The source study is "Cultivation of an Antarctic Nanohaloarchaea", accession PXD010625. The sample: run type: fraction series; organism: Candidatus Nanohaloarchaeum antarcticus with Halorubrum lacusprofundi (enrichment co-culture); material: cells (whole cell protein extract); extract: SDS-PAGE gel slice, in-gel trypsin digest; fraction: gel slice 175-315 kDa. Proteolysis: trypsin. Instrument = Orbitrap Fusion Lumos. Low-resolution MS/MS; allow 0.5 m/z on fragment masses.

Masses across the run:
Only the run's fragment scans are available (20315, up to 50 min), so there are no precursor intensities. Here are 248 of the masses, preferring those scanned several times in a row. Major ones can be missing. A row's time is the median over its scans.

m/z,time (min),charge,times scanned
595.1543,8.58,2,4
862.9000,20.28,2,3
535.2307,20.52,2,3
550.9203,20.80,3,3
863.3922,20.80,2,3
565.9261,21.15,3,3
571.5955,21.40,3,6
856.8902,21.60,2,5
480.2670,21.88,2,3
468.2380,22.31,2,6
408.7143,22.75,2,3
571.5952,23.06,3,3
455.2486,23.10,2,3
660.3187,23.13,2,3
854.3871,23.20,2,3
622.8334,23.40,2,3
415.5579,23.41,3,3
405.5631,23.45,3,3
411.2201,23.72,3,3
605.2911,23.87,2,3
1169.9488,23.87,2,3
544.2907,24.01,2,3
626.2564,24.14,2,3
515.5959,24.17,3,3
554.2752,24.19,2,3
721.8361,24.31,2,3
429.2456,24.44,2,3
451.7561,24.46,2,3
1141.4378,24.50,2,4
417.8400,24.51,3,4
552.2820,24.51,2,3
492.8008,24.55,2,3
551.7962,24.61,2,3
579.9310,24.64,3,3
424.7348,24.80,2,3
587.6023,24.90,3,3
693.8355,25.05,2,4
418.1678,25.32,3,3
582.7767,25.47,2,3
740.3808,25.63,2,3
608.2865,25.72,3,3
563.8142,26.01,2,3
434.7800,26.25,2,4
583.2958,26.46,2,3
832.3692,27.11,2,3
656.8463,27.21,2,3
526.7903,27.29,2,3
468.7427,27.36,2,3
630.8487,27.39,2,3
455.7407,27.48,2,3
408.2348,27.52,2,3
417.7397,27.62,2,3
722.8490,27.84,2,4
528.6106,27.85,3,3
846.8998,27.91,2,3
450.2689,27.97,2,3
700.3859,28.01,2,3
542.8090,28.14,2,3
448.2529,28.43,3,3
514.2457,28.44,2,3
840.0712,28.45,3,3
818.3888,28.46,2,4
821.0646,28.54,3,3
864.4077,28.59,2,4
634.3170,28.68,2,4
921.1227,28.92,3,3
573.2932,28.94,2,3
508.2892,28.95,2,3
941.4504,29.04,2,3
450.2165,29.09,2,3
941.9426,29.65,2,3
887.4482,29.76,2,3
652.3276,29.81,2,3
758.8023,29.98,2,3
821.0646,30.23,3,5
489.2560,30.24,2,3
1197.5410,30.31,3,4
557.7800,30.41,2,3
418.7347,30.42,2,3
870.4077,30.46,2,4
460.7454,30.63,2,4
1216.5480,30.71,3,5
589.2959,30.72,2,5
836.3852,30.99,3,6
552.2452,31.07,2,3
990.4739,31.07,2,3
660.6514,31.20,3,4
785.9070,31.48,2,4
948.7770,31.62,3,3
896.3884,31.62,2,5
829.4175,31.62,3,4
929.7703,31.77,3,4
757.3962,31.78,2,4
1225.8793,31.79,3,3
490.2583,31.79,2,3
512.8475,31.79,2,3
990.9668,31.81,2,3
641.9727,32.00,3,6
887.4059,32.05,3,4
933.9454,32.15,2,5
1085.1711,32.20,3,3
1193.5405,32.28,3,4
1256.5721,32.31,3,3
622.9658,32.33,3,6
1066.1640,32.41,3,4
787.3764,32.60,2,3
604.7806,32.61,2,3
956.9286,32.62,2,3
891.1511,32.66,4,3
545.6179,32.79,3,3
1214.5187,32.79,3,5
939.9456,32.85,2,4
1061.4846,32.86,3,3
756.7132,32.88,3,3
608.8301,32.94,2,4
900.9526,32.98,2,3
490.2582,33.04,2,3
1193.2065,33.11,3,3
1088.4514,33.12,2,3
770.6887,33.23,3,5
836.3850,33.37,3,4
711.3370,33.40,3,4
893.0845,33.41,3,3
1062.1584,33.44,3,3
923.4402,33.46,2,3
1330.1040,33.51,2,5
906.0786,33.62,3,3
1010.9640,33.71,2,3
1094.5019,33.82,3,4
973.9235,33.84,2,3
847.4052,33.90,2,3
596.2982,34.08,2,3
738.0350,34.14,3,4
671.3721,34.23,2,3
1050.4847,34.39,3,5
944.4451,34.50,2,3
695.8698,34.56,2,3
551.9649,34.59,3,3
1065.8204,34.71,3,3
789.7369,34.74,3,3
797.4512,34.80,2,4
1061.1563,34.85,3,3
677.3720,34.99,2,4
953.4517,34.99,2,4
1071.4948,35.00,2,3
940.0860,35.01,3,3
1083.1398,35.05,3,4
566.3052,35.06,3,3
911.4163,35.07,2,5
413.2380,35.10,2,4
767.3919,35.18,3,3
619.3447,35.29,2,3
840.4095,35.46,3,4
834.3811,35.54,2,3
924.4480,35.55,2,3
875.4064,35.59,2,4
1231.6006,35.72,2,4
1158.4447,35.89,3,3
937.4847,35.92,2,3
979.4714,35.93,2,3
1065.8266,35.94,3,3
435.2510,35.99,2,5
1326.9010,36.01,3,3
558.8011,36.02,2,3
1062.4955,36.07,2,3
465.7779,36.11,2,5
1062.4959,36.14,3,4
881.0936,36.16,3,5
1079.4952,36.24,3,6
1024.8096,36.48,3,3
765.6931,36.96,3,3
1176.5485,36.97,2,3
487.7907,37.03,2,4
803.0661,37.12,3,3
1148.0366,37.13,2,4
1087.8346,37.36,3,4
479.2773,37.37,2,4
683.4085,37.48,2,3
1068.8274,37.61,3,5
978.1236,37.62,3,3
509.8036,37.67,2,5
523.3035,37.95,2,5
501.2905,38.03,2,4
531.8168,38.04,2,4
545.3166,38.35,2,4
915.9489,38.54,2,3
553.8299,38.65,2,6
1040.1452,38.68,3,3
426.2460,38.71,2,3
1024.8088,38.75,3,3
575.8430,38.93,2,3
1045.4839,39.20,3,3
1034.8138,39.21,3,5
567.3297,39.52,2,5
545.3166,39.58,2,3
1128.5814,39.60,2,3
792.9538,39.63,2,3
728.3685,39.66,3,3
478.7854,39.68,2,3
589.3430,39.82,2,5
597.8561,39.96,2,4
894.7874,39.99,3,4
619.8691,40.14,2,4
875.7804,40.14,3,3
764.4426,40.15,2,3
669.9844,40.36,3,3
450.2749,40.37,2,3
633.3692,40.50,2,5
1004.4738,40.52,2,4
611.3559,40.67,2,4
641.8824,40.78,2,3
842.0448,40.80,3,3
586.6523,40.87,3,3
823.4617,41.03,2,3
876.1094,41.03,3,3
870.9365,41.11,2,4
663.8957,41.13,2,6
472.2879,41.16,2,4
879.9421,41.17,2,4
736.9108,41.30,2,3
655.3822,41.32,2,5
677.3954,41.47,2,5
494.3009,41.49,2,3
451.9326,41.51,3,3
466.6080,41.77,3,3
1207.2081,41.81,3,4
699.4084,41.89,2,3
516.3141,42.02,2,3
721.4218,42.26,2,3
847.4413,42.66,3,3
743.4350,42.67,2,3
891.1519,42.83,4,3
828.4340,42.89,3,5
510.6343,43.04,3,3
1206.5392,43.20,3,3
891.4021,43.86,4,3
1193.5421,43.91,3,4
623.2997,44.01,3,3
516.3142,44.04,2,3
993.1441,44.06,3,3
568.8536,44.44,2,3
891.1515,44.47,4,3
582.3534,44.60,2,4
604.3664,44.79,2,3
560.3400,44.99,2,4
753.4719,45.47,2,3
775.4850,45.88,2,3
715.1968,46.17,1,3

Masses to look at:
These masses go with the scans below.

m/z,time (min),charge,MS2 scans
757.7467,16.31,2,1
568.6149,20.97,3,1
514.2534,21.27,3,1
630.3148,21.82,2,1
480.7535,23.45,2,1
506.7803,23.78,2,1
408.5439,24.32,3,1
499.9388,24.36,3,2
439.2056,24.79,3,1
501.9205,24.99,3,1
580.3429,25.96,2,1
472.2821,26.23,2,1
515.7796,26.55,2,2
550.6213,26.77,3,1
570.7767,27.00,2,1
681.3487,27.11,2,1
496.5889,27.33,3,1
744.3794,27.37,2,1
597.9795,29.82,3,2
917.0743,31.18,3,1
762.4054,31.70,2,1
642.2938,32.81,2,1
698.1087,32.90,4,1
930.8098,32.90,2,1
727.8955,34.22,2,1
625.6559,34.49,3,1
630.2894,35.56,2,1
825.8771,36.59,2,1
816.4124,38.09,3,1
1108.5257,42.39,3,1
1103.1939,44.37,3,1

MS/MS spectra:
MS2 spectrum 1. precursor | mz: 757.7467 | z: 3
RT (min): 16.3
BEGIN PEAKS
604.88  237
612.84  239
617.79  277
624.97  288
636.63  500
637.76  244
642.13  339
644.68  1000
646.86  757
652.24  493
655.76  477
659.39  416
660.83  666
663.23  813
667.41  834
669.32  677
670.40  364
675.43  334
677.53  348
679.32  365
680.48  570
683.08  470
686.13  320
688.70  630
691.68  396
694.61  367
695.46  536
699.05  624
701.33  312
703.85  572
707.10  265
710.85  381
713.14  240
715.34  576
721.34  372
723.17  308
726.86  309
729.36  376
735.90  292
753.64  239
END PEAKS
Peak annotations: none made
Ranking: unidentified

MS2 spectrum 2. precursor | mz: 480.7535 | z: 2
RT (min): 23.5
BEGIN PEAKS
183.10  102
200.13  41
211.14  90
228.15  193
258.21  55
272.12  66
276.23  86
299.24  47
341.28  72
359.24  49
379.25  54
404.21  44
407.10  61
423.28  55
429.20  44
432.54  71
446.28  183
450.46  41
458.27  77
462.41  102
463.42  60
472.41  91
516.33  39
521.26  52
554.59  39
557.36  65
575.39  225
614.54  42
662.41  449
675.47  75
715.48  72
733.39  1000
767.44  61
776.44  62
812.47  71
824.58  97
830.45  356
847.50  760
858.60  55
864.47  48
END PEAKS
Peak annotations: 276.23 [y2], 446.28 [y4], 575.39 [y5], 662.41 [y6], 733.39 [y7], 847.50 [y8], 228.15 [b2], 299.24 [b3], 258.21 [y2-18], 557.36 [y5-18], 715.48 [y7-18], 830.45 [y8-17], 211.14 [b2-17], 200.13 [a2]
Ranking:
* LNASEGLEK | 0.99

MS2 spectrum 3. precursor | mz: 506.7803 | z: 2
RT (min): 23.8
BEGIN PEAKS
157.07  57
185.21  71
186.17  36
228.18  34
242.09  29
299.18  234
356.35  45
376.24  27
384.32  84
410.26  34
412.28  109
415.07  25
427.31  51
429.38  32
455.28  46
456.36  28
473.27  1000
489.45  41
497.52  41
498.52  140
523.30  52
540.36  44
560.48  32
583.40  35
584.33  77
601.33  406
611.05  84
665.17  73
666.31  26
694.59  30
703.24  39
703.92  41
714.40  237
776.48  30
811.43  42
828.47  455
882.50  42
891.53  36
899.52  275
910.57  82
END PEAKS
Peak annotations: 376.24 [y4], 473.27 [y5], 601.33 [y6], 714.40 [y7], 828.47 [y8], 899.52 [y9], 185.21 [b2], 299.18 [b3], 412.28 [b4], 540.36 [b5], 455.28 [y5-18], 583.40 [y6-18], 584.33 [y6-17], 811.43 [y8-17], 882.50 [y9-17], 523.30 [b5-17], 384.32 [a4], 498.52 [precursor-17^2]
Ranking:
* IANLQPGGSR | 0.99

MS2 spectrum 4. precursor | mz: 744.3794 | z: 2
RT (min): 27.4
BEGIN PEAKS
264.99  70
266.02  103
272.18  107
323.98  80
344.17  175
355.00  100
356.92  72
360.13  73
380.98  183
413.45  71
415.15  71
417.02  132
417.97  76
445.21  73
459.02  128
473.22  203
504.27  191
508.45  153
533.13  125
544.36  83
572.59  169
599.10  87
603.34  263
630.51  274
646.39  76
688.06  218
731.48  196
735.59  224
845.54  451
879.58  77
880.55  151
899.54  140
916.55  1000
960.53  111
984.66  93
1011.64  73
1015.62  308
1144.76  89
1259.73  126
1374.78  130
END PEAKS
Peak annotations: 272.18 [y2], 504.27 [y4], 603.34 [y5], 731.48 [y6], 845.54 [y7], 916.55 [y8], 459.02 [y8^2], 1015.62 [y9], 508.45 [y9^2], 1144.76 [y10], 1259.73 [y11], 630.51 [y11^2], 1374.78 [y12], 688.06 [y12^2], 344.17 [b3], 473.22 [b4], 984.66 [b9], 899.54 [y8-17], 445.21 [a4], 544.36 [a5], 735.59 [precursor-18^2]
Ranking:
* LDDEVANKVTMPR | 0.99

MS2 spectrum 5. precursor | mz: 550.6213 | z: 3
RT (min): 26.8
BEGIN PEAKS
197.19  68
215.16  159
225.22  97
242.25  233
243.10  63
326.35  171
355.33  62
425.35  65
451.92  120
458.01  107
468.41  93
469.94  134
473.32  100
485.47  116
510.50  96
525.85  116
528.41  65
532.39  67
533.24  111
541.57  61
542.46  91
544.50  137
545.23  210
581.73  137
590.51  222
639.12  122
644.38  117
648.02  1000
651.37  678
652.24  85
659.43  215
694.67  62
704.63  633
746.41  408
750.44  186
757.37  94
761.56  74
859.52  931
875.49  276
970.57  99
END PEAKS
Peak annotations: 425.35 [y3], 651.37 [y5], 326.35 [y5^2], 750.44 [y6], 468.41 [y8^2], 525.85 [y9^2], 590.51 [y10^2], 648.02 [y11^2], 704.63 [y12^2], 469.94 [y12^3], 225.22 [b2-18], 215.16 [a2], 652.24 [y5+i]
Ranking:
* ELIDEDGKVPEHLR | 0.99

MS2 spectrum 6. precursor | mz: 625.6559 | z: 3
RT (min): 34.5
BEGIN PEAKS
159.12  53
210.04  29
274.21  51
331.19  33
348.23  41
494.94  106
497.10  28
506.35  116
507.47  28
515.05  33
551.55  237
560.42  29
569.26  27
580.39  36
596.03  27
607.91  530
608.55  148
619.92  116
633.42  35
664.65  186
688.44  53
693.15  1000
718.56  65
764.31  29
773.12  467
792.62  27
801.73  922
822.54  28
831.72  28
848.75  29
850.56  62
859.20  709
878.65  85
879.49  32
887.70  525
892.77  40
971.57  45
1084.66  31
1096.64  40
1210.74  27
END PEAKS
Peak annotations: 506.35 [y4], 718.56 [y6], 494.94 [y8^2], 551.55 [y9^2], 607.91 [y10^2], 664.65 [y11^2], 693.15 [y12^2], 773.12 [y13^2], 801.73 [y14^2], 859.20 [y15^2], 887.70 [y16^2], 159.12 [b2], 274.21 [b3], 331.19 [b4], 971.57 [y8-17], 1084.66 [y9-17], 792.62 [y14-18^2], 878.65 [y16-18^2], 633.42 [a7], 619.92 [precursor-18^3], 507.47 [y4+i]
Ranking:
* TGDGC(+57.02)GLLLNRPDAFLR | 0.99

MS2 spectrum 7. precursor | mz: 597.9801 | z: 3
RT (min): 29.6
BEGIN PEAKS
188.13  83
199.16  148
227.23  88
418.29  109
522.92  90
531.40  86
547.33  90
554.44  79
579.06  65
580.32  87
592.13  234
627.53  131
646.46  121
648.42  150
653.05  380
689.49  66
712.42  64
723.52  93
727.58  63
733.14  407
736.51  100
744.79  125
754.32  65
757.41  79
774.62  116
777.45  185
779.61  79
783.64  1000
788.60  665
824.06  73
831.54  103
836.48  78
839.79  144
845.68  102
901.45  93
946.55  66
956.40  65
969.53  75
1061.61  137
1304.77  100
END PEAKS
Peak annotations: 646.46 [y6], 774.62 [y7], 831.54 [y8], 946.55 [y9], 1061.61 [y10], 531.40 [y10^2], 1304.77 [y13], 653.05 [y13^2], 733.14 [y14^2], 783.64 [y15^2], 839.79 [y16^2], 227.23 [b2], 757.41 [y7-17], 199.16 [a2], 592.13 [precursor-18^3]
Ranking:
* LLTC(+57.02)GSVDDGKSTLLGR | 0.99

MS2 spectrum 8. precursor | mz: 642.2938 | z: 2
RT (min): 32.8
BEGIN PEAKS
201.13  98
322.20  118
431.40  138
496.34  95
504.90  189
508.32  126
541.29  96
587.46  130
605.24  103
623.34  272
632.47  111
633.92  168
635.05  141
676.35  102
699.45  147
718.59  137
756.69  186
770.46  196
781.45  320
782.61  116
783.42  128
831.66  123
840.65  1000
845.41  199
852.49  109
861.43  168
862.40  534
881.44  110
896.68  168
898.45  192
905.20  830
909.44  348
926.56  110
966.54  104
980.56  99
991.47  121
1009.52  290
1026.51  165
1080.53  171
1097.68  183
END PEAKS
Peak annotations: 322.20 [y2], 699.45 [y5], 770.46 [y6], 898.45 [y7], 1026.51 [y8], 1097.68 [y9], 881.44 [y7-17], 1009.52 [y8-17], 1080.53 [y9-17], 496.34 [b4-18]
Ranking:
* WAQQAFDDFR | 0.99

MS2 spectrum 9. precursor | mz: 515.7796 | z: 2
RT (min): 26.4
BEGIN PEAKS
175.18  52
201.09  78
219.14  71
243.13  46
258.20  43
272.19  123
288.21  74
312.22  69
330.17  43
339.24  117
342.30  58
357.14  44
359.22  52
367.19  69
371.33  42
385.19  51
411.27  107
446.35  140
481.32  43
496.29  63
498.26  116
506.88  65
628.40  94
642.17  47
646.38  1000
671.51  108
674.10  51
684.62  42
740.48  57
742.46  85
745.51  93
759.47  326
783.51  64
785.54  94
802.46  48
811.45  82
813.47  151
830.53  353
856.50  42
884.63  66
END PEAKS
Peak annotations: 175.18 [y1], 288.21 [y2], 359.22 [y3], 446.35 [y4], 646.38 [y6], 759.47 [y7], 830.53 [y8], 201.09 [b2], 272.19 [b3], 385.19 [b4], 856.50 [b9], 342.30 [y3-17], 628.40 [y6-18], 742.46 [y7-17], 813.47 [y8-17], 367.19 [b4-18], 496.29 [b5-18], 357.14 [a4], 506.88 [precursor-18^2]
Ranking:
* EAAIEASAIR | 0.99

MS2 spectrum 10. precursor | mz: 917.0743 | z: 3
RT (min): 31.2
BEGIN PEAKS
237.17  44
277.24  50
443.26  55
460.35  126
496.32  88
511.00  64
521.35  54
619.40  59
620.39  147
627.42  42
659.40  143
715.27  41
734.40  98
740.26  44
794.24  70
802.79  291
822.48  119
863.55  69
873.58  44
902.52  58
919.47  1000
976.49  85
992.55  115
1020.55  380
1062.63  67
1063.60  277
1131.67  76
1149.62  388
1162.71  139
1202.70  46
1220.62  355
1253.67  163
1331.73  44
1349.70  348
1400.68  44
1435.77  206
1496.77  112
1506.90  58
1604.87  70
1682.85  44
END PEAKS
Peak annotations: 496.32 [y4], 659.40 [y5], 822.48 [y6], 919.47 [y7], 460.35 [y7^2], 1020.55 [y8], 511.00 [y8^2], 1149.62 [y9], 1220.62 [y10], 1349.70 [y11], 1496.77 [y12], 1682.85 [y14], 521.35 [b4], 620.39 [b5], 1253.67 [b11], 627.42 [b11^2], 1400.68 [b12], 902.52 [y7-17], 1131.67 [y9-18], 1202.70 [y10-18], 1331.73 [y11-18], 237.17 [a2]
Ranking:
* TYKQVDTC(+57.02)AGEFEAETPYYYSAR | 0.99

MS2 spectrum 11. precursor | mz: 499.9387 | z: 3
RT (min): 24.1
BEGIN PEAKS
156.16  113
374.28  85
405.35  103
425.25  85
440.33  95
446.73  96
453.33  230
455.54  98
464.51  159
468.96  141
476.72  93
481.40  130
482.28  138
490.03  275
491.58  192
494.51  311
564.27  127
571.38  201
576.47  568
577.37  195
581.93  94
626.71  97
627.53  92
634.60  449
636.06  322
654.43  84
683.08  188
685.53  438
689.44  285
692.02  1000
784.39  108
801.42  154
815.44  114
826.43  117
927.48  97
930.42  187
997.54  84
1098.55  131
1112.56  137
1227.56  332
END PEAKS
Peak annotations: 374.28 [y3], 576.47 [y5], 689.44 [y6], 826.43 [y7], 927.48 [y8], 464.51 [y8^2], 636.06 [y11^2], 685.53 [y12^2], 440.33 [b4-18], 571.38 [b5 or y10^2], 626.71 [b11^2 or y11-18^2], 577.37 [y5+i]
Ranking:
* KVETLTHLSDQAR | 0.99

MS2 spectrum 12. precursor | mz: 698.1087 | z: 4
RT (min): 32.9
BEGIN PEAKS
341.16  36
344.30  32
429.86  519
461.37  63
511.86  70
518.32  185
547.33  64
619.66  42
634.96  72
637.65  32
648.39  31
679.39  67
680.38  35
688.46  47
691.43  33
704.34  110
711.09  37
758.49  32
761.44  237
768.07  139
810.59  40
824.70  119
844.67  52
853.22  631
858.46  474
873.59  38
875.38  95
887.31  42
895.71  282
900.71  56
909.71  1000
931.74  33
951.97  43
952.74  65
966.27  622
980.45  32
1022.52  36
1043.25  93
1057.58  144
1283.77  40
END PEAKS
Peak annotations: 461.37 [y4], 518.32 [y5], 704.34 [y6], 761.44 [y7], 858.46 [y8], 429.86 [y8^2], 1057.58 [b10], 1283.77 [b12], 711.09 [b13^2], 768.07 [b14^2], 824.70 [b15^2], 853.22 [b16^2], 909.71 [b17^2], 966.27 [b18^2], 1043.25 [b20^2]
Ranking:
* VASERSELGQPEHNLGLLPGWGGTQR isolated at M+1 | 0.98

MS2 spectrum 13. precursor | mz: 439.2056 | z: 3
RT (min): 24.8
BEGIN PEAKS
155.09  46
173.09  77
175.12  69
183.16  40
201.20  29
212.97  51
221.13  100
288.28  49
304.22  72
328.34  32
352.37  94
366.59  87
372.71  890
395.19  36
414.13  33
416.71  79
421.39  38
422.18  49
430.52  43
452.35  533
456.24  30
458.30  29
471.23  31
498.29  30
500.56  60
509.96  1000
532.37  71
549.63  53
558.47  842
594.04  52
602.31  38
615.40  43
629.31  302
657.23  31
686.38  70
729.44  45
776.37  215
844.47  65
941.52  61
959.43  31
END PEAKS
Peak annotations: 175.12 [y1], 352.37 [y5^2], 416.71 [y6^2], 452.35 [y7^2], 509.96 [y8^2], 558.47 [y9^2], 372.71 [y9^3], 594.04 [y10^2], 201.20 [b2], 615.40 [y4-17], 366.59 [y9-18^3], 183.16 [b2-18], 395.19 [b4-18], 173.09 [a2]
Ranking:
* EAPDAEAWRDR | 0.99

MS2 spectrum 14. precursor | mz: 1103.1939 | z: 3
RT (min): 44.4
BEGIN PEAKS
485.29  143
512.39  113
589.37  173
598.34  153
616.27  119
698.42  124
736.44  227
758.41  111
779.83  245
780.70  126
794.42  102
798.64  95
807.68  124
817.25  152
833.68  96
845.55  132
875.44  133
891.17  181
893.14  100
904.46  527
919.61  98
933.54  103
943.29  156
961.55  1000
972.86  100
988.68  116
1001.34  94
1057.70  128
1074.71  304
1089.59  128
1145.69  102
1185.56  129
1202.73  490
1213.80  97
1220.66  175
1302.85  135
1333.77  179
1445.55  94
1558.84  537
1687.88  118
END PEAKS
Peak annotations: 589.37 [y6], 736.44 [y7], 904.46 [y9], 961.55 [y10], 1074.71 [y11], 1145.69 [y12], 1202.73 [y13], 1333.77 [y14], 1558.84 [y16], 779.83 [y16^2], 1687.88 [y17], 1220.66 [b11], 875.44 [b16^2], 1057.70 [y11-17], 512.39 [b5-18], 698.42 [b7-18], 845.55 [b8-18], 1089.59 [b10-18]
Ranking:
* EVTVTDAFDELVETAEPQMGAIGPAFGADAQK | 0.90

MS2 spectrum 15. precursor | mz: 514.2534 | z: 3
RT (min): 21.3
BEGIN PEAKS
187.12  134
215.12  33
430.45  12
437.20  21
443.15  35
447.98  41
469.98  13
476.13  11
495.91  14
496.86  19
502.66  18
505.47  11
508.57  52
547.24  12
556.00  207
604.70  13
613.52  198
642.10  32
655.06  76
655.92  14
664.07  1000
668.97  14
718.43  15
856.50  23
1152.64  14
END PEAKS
Peak annotations: 447.98 [y7^2], 556.00 [y9^2], 613.52 [y10^2], 664.07 [y11^2], 443.15 [y11^3], 215.12 [b2], 655.06 [y11-18^2], 187.12 [a2], 508.57 [precursor-18^3]
Ranking:
* DVTDSENRAHQLR | 0.90

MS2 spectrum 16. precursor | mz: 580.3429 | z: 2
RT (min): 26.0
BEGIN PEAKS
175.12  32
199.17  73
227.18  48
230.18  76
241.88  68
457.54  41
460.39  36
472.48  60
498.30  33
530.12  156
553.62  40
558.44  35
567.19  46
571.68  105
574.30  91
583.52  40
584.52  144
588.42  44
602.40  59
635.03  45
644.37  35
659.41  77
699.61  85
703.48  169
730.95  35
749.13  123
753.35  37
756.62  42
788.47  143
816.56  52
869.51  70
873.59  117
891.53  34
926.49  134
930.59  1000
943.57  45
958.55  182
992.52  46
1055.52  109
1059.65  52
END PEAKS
Peak annotations: 175.12 [y1], 602.40 [y5], 703.48 [y6], 816.56 [y7], 873.59 [y8], 930.59 [y9], 530.12 [y10^2], 230.18 [b2], 558.44 [b6], 498.30 [y4-17], 869.51 [b9-17], 571.68 [precursor-18^2]
Ranking:
* TKGGLTSLQVR | 0.99

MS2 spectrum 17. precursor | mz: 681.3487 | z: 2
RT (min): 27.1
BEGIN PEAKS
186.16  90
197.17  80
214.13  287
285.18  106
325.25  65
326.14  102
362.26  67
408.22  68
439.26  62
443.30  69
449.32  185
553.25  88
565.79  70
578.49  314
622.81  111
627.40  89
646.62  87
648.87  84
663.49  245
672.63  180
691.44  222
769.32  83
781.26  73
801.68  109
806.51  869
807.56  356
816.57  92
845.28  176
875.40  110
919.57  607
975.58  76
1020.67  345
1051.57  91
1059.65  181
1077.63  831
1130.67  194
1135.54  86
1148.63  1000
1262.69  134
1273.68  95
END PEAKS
Peak annotations: 362.26 [y3], 449.32 [y4], 578.49 [y5], 691.44 [y6], 806.51 [y7], 919.57 [y8], 1020.67 [y9], 1077.63 [y10], 1148.63 [y11], 1262.69 [y12], 214.13 [b2], 285.18 [b3], 443.30 [b5], 1130.67 [y11-18], 565.79 [y11-18^2], 197.17 [b2-17], 325.25 [b4-17], 186.16 [a2], 1059.65 [y10-18 or a11], 672.63 [precursor-18^2], 807.56 [y7+i]
Ranking:
* VNAGTLDIESSQK | 0.99

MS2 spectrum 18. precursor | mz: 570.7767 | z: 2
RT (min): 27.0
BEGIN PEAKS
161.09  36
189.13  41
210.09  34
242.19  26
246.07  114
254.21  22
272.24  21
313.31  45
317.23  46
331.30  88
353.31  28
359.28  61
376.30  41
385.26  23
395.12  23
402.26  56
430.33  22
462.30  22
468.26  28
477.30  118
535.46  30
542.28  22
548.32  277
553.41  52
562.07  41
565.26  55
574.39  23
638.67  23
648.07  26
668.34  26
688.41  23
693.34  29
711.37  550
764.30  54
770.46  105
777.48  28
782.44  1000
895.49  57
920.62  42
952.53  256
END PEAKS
Peak annotations: 376.30 [y3], 477.30 [y4], 548.32 [y5], 711.37 [y6], 782.44 [y7], 895.49 [y8], 952.53 [y9], 542.28 [y10^2], 189.13 [b2], 246.07 [b3], 430.33 [b5], 272.24 [y2-17], 693.34 [y6-18], 161.09 [a2], 331.30 [a4], 402.26 [a5]
Ranking:
* GMGIAYATSNR | 0.99

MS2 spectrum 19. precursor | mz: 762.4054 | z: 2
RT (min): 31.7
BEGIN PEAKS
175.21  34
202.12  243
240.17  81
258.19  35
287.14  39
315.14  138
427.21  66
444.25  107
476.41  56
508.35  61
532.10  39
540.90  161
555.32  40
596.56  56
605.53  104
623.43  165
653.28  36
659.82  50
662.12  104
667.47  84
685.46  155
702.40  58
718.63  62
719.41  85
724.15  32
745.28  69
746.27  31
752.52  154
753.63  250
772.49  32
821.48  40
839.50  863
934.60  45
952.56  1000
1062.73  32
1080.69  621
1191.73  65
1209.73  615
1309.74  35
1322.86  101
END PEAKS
Peak annotations: 175.21 [y1], 476.41 [y4], 623.43 [y5], 752.52 [y6], 839.50 [y7], 952.56 [y8], 1080.69 [y9], 540.90 [y9^2], 1209.73 [y10], 605.53 [y10^2], 1322.86 [y11], 662.12 [y11^2], 202.12 [b2], 315.14 [b3], 444.25 [b4], 685.46 [b6], 772.49 [b7], 821.48 [y7-18], 934.60 [y8-18], 1062.73 [y9-18], 1191.73 [y10-18], 596.56 [y10-18^2], 427.21 [b4-17], 555.32 [b5-17], 667.47 [b6-18], 287.14 [a3], 753.63 [precursor-18^2]
Ranking:
* SNIEKLSEFTLSR | 0.99

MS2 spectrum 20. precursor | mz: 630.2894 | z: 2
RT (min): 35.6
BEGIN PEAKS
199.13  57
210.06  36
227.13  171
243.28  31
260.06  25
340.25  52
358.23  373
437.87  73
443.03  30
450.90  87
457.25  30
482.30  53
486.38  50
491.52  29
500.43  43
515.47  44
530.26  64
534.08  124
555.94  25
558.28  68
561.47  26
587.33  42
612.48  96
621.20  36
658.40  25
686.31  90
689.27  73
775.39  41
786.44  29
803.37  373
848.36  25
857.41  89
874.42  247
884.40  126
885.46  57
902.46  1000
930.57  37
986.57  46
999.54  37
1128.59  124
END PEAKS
Peak annotations: 358.23 [y3], 457.25 [y4], 986.57 [y8], 558.28 [b5], 689.27 [b6], 803.37 [b7], 902.46 [b8], 999.54 [b9], 1128.59 [b10], 243.28 [y2-18], 340.25 [y3-18], 199.13 [b2-18], 786.44 [b7-17], 884.40 [b8-18], 530.26 [a5], 775.39 [a7], 874.42 [a8]
Ranking:
* SEGFHMNVPEL | 0.99

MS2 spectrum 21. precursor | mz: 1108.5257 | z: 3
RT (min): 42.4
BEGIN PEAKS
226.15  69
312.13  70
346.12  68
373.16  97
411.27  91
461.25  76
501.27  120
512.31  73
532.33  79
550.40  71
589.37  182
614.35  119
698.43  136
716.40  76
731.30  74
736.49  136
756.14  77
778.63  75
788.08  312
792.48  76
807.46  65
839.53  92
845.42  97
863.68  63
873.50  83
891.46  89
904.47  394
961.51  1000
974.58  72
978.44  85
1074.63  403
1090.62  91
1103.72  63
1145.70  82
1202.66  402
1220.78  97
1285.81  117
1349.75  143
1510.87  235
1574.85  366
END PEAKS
Compared with scan 14, the neutral mass is about 16.00 Da heavier. Shared peaks include that scan's b11, y6, y7, y9, y10, y11, y12 and y13. Shifted by that mass, divided by the ion's charge: that scan's y14 to 1349.75, y16 to 1574.85, y16^2 to 788.08.
Peak annotations: 461.25 [y4], 532.33 [y5], 589.37 [y6], 736.49 [y7], 807.46 [y8], 904.47 [y9], 961.51 [y10], 1074.63 [y11], 1145.70 [y12], 1202.66 [y13], 1349.75 [y14], 1574.85 [y16], 788.08 [y16^2], 716.40 [b7], 863.68 [b8], 978.44 [b9], 1220.78 [b11], 312.13 [b3-18], 411.27 [b4-18], 512.31 [b5-18], 698.43 [b7-18], 845.42 [b8-18], 1285.81 [b25-18^2]
Ranking:
* EVTVTDAFDELVETAEPQM(+15.99)GAIGPAFGADAQK | 0.99

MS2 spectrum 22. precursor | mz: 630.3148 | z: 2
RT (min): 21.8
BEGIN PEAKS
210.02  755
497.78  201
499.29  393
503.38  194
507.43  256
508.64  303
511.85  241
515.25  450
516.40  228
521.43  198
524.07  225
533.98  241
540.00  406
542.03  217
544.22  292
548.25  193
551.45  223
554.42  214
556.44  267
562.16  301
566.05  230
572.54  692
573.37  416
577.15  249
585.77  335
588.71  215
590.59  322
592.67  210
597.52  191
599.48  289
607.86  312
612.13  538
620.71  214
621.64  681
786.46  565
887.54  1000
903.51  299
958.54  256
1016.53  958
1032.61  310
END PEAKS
Peak annotations: 499.29 [y4], 786.46 [y7], 887.54 [y8], 1016.53 [y9], 508.64 [y9^2], 621.64 [precursor-18^2]
Ranking:
* DKETTADNPIR | 0.90

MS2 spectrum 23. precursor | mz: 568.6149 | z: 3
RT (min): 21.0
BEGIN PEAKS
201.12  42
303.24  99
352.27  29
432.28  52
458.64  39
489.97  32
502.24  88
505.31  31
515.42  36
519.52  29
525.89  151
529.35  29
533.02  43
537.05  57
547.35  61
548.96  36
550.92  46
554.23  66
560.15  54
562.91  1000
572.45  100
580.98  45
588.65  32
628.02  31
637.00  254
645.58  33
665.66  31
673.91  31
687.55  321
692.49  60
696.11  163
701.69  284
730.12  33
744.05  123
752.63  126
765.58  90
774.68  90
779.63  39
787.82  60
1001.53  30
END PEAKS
Peak annotations: 303.24 [y2], 432.28 [y3], 547.35 [y4], 352.27 [y5^2], 580.98 [y9^2], 645.58 [y10^2], 696.11 [y11^2], 752.63 [y12^2], 502.24 [y12^3], 525.89 [y13^3], 201.12 [b2], 1001.53 [b9], 637.00 [b11^2], 701.69 [b12^2], 765.58 [b13^2], 529.35 [y4-18], 562.91 [precursor-18^3]
Ranking:
* EAITEATRERDEQR | 0.99

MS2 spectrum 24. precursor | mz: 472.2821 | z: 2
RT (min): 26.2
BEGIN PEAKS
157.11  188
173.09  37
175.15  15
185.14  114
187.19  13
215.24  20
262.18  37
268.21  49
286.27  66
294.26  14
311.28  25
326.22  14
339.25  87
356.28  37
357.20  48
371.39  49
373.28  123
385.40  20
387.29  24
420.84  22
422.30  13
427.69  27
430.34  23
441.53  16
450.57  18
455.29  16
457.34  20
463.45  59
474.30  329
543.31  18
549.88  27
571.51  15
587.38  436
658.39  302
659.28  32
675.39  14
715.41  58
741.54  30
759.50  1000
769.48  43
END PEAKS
Peak annotations: 175.15 [y1], 373.28 [y3], 474.30 [y4], 587.38 [y5], 658.39 [y6], 759.50 [y7], 185.14 [b2], 286.27 [b3], 357.20 [b4], 769.48 [b8], 356.28 [y3-17], 457.34 [y4-17], 268.21 [b3-18], 339.25 [b4-18], 157.11 [y1-18 or a2], 463.45 [precursor-18^2], 659.28 [y6+i]
Ranking:
* AITAITPTR | 0.99

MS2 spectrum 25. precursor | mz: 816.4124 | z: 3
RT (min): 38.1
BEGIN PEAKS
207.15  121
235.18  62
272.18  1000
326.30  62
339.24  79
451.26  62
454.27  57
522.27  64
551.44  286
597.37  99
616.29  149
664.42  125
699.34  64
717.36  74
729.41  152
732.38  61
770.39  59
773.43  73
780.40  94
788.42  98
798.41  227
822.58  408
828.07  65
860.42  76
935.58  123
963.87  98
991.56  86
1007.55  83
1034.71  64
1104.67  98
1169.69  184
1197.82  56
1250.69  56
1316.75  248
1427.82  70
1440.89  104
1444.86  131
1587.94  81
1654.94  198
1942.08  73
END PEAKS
Peak annotations: 272.18 [y2], 597.37 [y5], 822.58 [y7], 935.58 [y8], 1034.71 [y9], 1197.82 [y10], 1440.89 [y13], 1587.94 [y14], 963.87 [y17^2], 235.18 [b2], 522.27 [b5], 732.38 [b7], 860.42 [b8], 1007.55 [b9], 1250.69 [b12], 207.15 [a2]
Ranking:
* AYGDDPLQFGADYVIPKPLDPR | 0.99

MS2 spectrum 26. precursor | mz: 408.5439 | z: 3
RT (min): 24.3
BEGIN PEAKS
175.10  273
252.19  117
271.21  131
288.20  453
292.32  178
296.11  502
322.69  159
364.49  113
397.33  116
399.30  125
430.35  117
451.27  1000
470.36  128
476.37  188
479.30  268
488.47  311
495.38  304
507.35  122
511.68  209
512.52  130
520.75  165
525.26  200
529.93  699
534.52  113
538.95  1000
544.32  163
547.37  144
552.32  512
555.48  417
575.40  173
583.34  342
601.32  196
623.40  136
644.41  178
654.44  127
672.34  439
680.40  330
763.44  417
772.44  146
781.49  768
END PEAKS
Peak annotations: 175.10 [y1], 288.20 [y2], 451.27 [y3], 552.32 [y4], 623.40 [y5], 680.40 [y6], 781.49 [y7], 488.47 [y8^2], 538.95 [y9^2], 544.32 [b4], 601.32 [b5], 672.34 [b6], 525.26 [b9^2], 271.21 [y2-17], 479.30 [y8-18^2], 292.32 [b5-18^2]
Ranking:
* FTH(+57.02)TGATYLR | 0.80
* (+57.02)-FTHTGATYLR | 0.10
The peaks do not settle the modification site.

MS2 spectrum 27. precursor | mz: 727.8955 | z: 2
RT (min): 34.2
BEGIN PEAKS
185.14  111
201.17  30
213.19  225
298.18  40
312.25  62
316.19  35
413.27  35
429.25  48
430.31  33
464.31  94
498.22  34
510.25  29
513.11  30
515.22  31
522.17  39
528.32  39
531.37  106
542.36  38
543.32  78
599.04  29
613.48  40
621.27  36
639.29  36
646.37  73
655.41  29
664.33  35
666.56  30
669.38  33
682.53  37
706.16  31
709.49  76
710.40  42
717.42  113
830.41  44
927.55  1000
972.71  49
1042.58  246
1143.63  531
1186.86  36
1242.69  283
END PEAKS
Peak annotations: 531.37 [y5], 646.37 [y6], 717.42 [y7], 830.41 [y8], 927.55 [y9], 464.31 [y9^2], 1042.58 [y10], 1143.63 [y11], 1242.69 [y12], 213.19 [b2], 312.25 [b3], 413.27 [b4], 528.32 [b5], 669.38 [y13-18^2], 510.25 [b5-18], 185.14 [a2]
Ranking:
* VLVTDPIADAGLDR | 0.99

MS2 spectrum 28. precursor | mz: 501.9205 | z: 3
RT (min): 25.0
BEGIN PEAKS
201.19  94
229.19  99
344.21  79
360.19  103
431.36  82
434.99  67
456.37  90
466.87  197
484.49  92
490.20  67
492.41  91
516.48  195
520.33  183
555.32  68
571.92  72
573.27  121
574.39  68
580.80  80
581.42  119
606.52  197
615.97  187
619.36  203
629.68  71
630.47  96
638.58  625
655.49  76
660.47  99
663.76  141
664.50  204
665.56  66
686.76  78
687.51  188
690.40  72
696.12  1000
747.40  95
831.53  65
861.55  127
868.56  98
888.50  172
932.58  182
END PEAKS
Compared with scan 4, the neutral mass is about 16.00 Da heavier. Recurring here: scan 4's b3. Moved by the same mass: that scan's y4 to 520.33, y5 to 619.36, y6 to 747.40, y7 to 861.55, y8 to 932.58.
Peak annotations: 520.33 [y4], 619.36 [y5], 747.40 [y6], 861.55 [y7], 431.36 [y7^2], 932.58 [y8], 466.87 [y8^2], 516.48 [y9^2], 580.80 [y10^2], 638.58 [y11^2], 696.12 [y12^2], 229.19 [b2], 344.21 [b3], 571.92 [y10-18^2], 555.32 [b5-17], 201.19 [a2]
Ranking:
* LDDEVANKVTM(+15.99)PR | 0.99

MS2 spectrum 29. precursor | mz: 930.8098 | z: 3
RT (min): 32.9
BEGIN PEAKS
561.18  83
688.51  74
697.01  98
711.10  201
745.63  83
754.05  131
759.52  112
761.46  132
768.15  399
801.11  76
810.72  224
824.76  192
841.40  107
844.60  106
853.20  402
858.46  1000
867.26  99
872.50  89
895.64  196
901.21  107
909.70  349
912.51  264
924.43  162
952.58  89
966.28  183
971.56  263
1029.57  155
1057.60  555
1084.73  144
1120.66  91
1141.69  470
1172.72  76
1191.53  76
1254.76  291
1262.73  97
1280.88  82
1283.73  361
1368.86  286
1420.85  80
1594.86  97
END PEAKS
Peak annotations: 761.46 [y7], 858.46 [y8], 971.56 [y9], 1084.73 [y10], 1141.69 [y11], 1254.76 [y12], 1368.86 [y13], 759.52 [b7], 872.50 [b8], 1057.60 [b10], 1283.73 [b12], 1420.85 [b13], 711.10 [b13^2], 768.15 [b14^2], 824.76 [b15^2], 853.20 [b16^2], 909.70 [b17^2], 966.28 [b18^2], 841.40 [y8-17], 912.51 [b9-17], 1029.57 [a10], 924.43 [precursor-18^3]
Ranking:
* VASERSELGQPEHNLGLLPGWGGTQR isolated at M+2 | 0.85
* VASERSELGQPEHN(+0.98)LGLLPGWGGTQR isolated at M+1 | 0.05
Either deamidation, or the instrument picked a heavier isotope.

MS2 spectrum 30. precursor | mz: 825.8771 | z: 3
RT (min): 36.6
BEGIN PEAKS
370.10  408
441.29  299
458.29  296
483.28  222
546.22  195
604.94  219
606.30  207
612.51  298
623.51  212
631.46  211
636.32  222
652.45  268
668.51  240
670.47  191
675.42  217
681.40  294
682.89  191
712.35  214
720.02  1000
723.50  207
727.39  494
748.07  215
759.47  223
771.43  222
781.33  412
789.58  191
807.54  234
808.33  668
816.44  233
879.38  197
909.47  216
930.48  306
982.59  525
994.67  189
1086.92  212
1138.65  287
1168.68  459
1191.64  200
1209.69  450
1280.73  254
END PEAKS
Peak annotations: none made
Ranking: no confident match

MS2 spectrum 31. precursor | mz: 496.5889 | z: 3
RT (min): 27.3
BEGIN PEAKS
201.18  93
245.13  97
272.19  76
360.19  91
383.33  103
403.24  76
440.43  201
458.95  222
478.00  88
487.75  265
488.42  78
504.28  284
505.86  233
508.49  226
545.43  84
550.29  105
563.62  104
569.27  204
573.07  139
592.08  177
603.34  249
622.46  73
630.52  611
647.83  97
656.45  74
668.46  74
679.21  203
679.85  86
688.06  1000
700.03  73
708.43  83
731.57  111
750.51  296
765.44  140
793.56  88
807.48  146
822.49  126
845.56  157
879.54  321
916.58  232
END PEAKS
Same neutral mass as scan 4, at another charge and at about the same time. Shared peaks include that scan's y5, y6, y7, y8, y8^2, y9^2, y11^2 and y12^2.
Peak annotations: 272.19 [y2], 403.24 [y3], 504.28 [y4], 603.34 [y5], 731.57 [y6], 845.56 [y7], 916.58 [y8], 458.95 [y8^2], 508.49 [y9^2], 573.07 [y10^2], 630.52 [y11^2], 688.06 [y12^2], 201.18 [a2]
Ranking:
* LDDEVANKVTMPR | 0.99

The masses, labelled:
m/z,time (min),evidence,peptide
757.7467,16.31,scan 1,unlabelled
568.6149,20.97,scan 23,EAITEATRERDEQR
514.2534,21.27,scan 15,DVTDSENRAHQLR
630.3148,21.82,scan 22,DKETTADNPIR
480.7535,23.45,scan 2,LNASEGLEK
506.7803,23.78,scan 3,IANLQPGGSR
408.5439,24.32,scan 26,FTH(+57.02)TGATYLR (site uncertain)
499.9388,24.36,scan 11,KVETLTHLSDQAR
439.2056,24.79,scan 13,EAPDAEAWRDR
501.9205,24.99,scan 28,LDDEVANKVTM(+15.99)PR
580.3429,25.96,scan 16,TKGGLTSLQVR
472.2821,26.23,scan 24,AITAITPTR
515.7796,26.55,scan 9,EAAIEASAIR
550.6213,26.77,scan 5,ELIDEDGKVPEHLR
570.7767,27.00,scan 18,GMGIAYATSNR
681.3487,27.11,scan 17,VNAGTLDIESSQK
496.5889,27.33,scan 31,LDDEVANKVTMPR
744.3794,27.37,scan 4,LDDEVANKVTMPR
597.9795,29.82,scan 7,LLTC(+57.02)GSVDDGKSTLLGR
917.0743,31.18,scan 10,TYKQVDTC(+57.02)AGEFEAETPYYYSAR
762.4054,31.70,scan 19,SNIEKLSEFTLSR
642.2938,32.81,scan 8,WAQQAFDDFR
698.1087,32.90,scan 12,VASERSELGQPEHNLGLLPGWGGTQR isolated at M+1
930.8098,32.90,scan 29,VASERSELGQPEHNLGLLPGWGGTQR isolated at M+2
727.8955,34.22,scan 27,VLVTDPIADAGLDR
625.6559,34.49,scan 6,TGDGC(+57.02)GLLLNRPDAFLR
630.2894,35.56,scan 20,SEGFHMNVPEL
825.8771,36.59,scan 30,unlabelled
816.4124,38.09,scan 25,AYGDDPLQFGADYVIPKPLDPR
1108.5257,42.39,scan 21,EVTVTDAFDELVETAEPQM(+15.99)GAIGPAFGADAQK
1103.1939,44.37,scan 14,EVTVTDAFDELVETAEPQMGAIGPAFGADAQK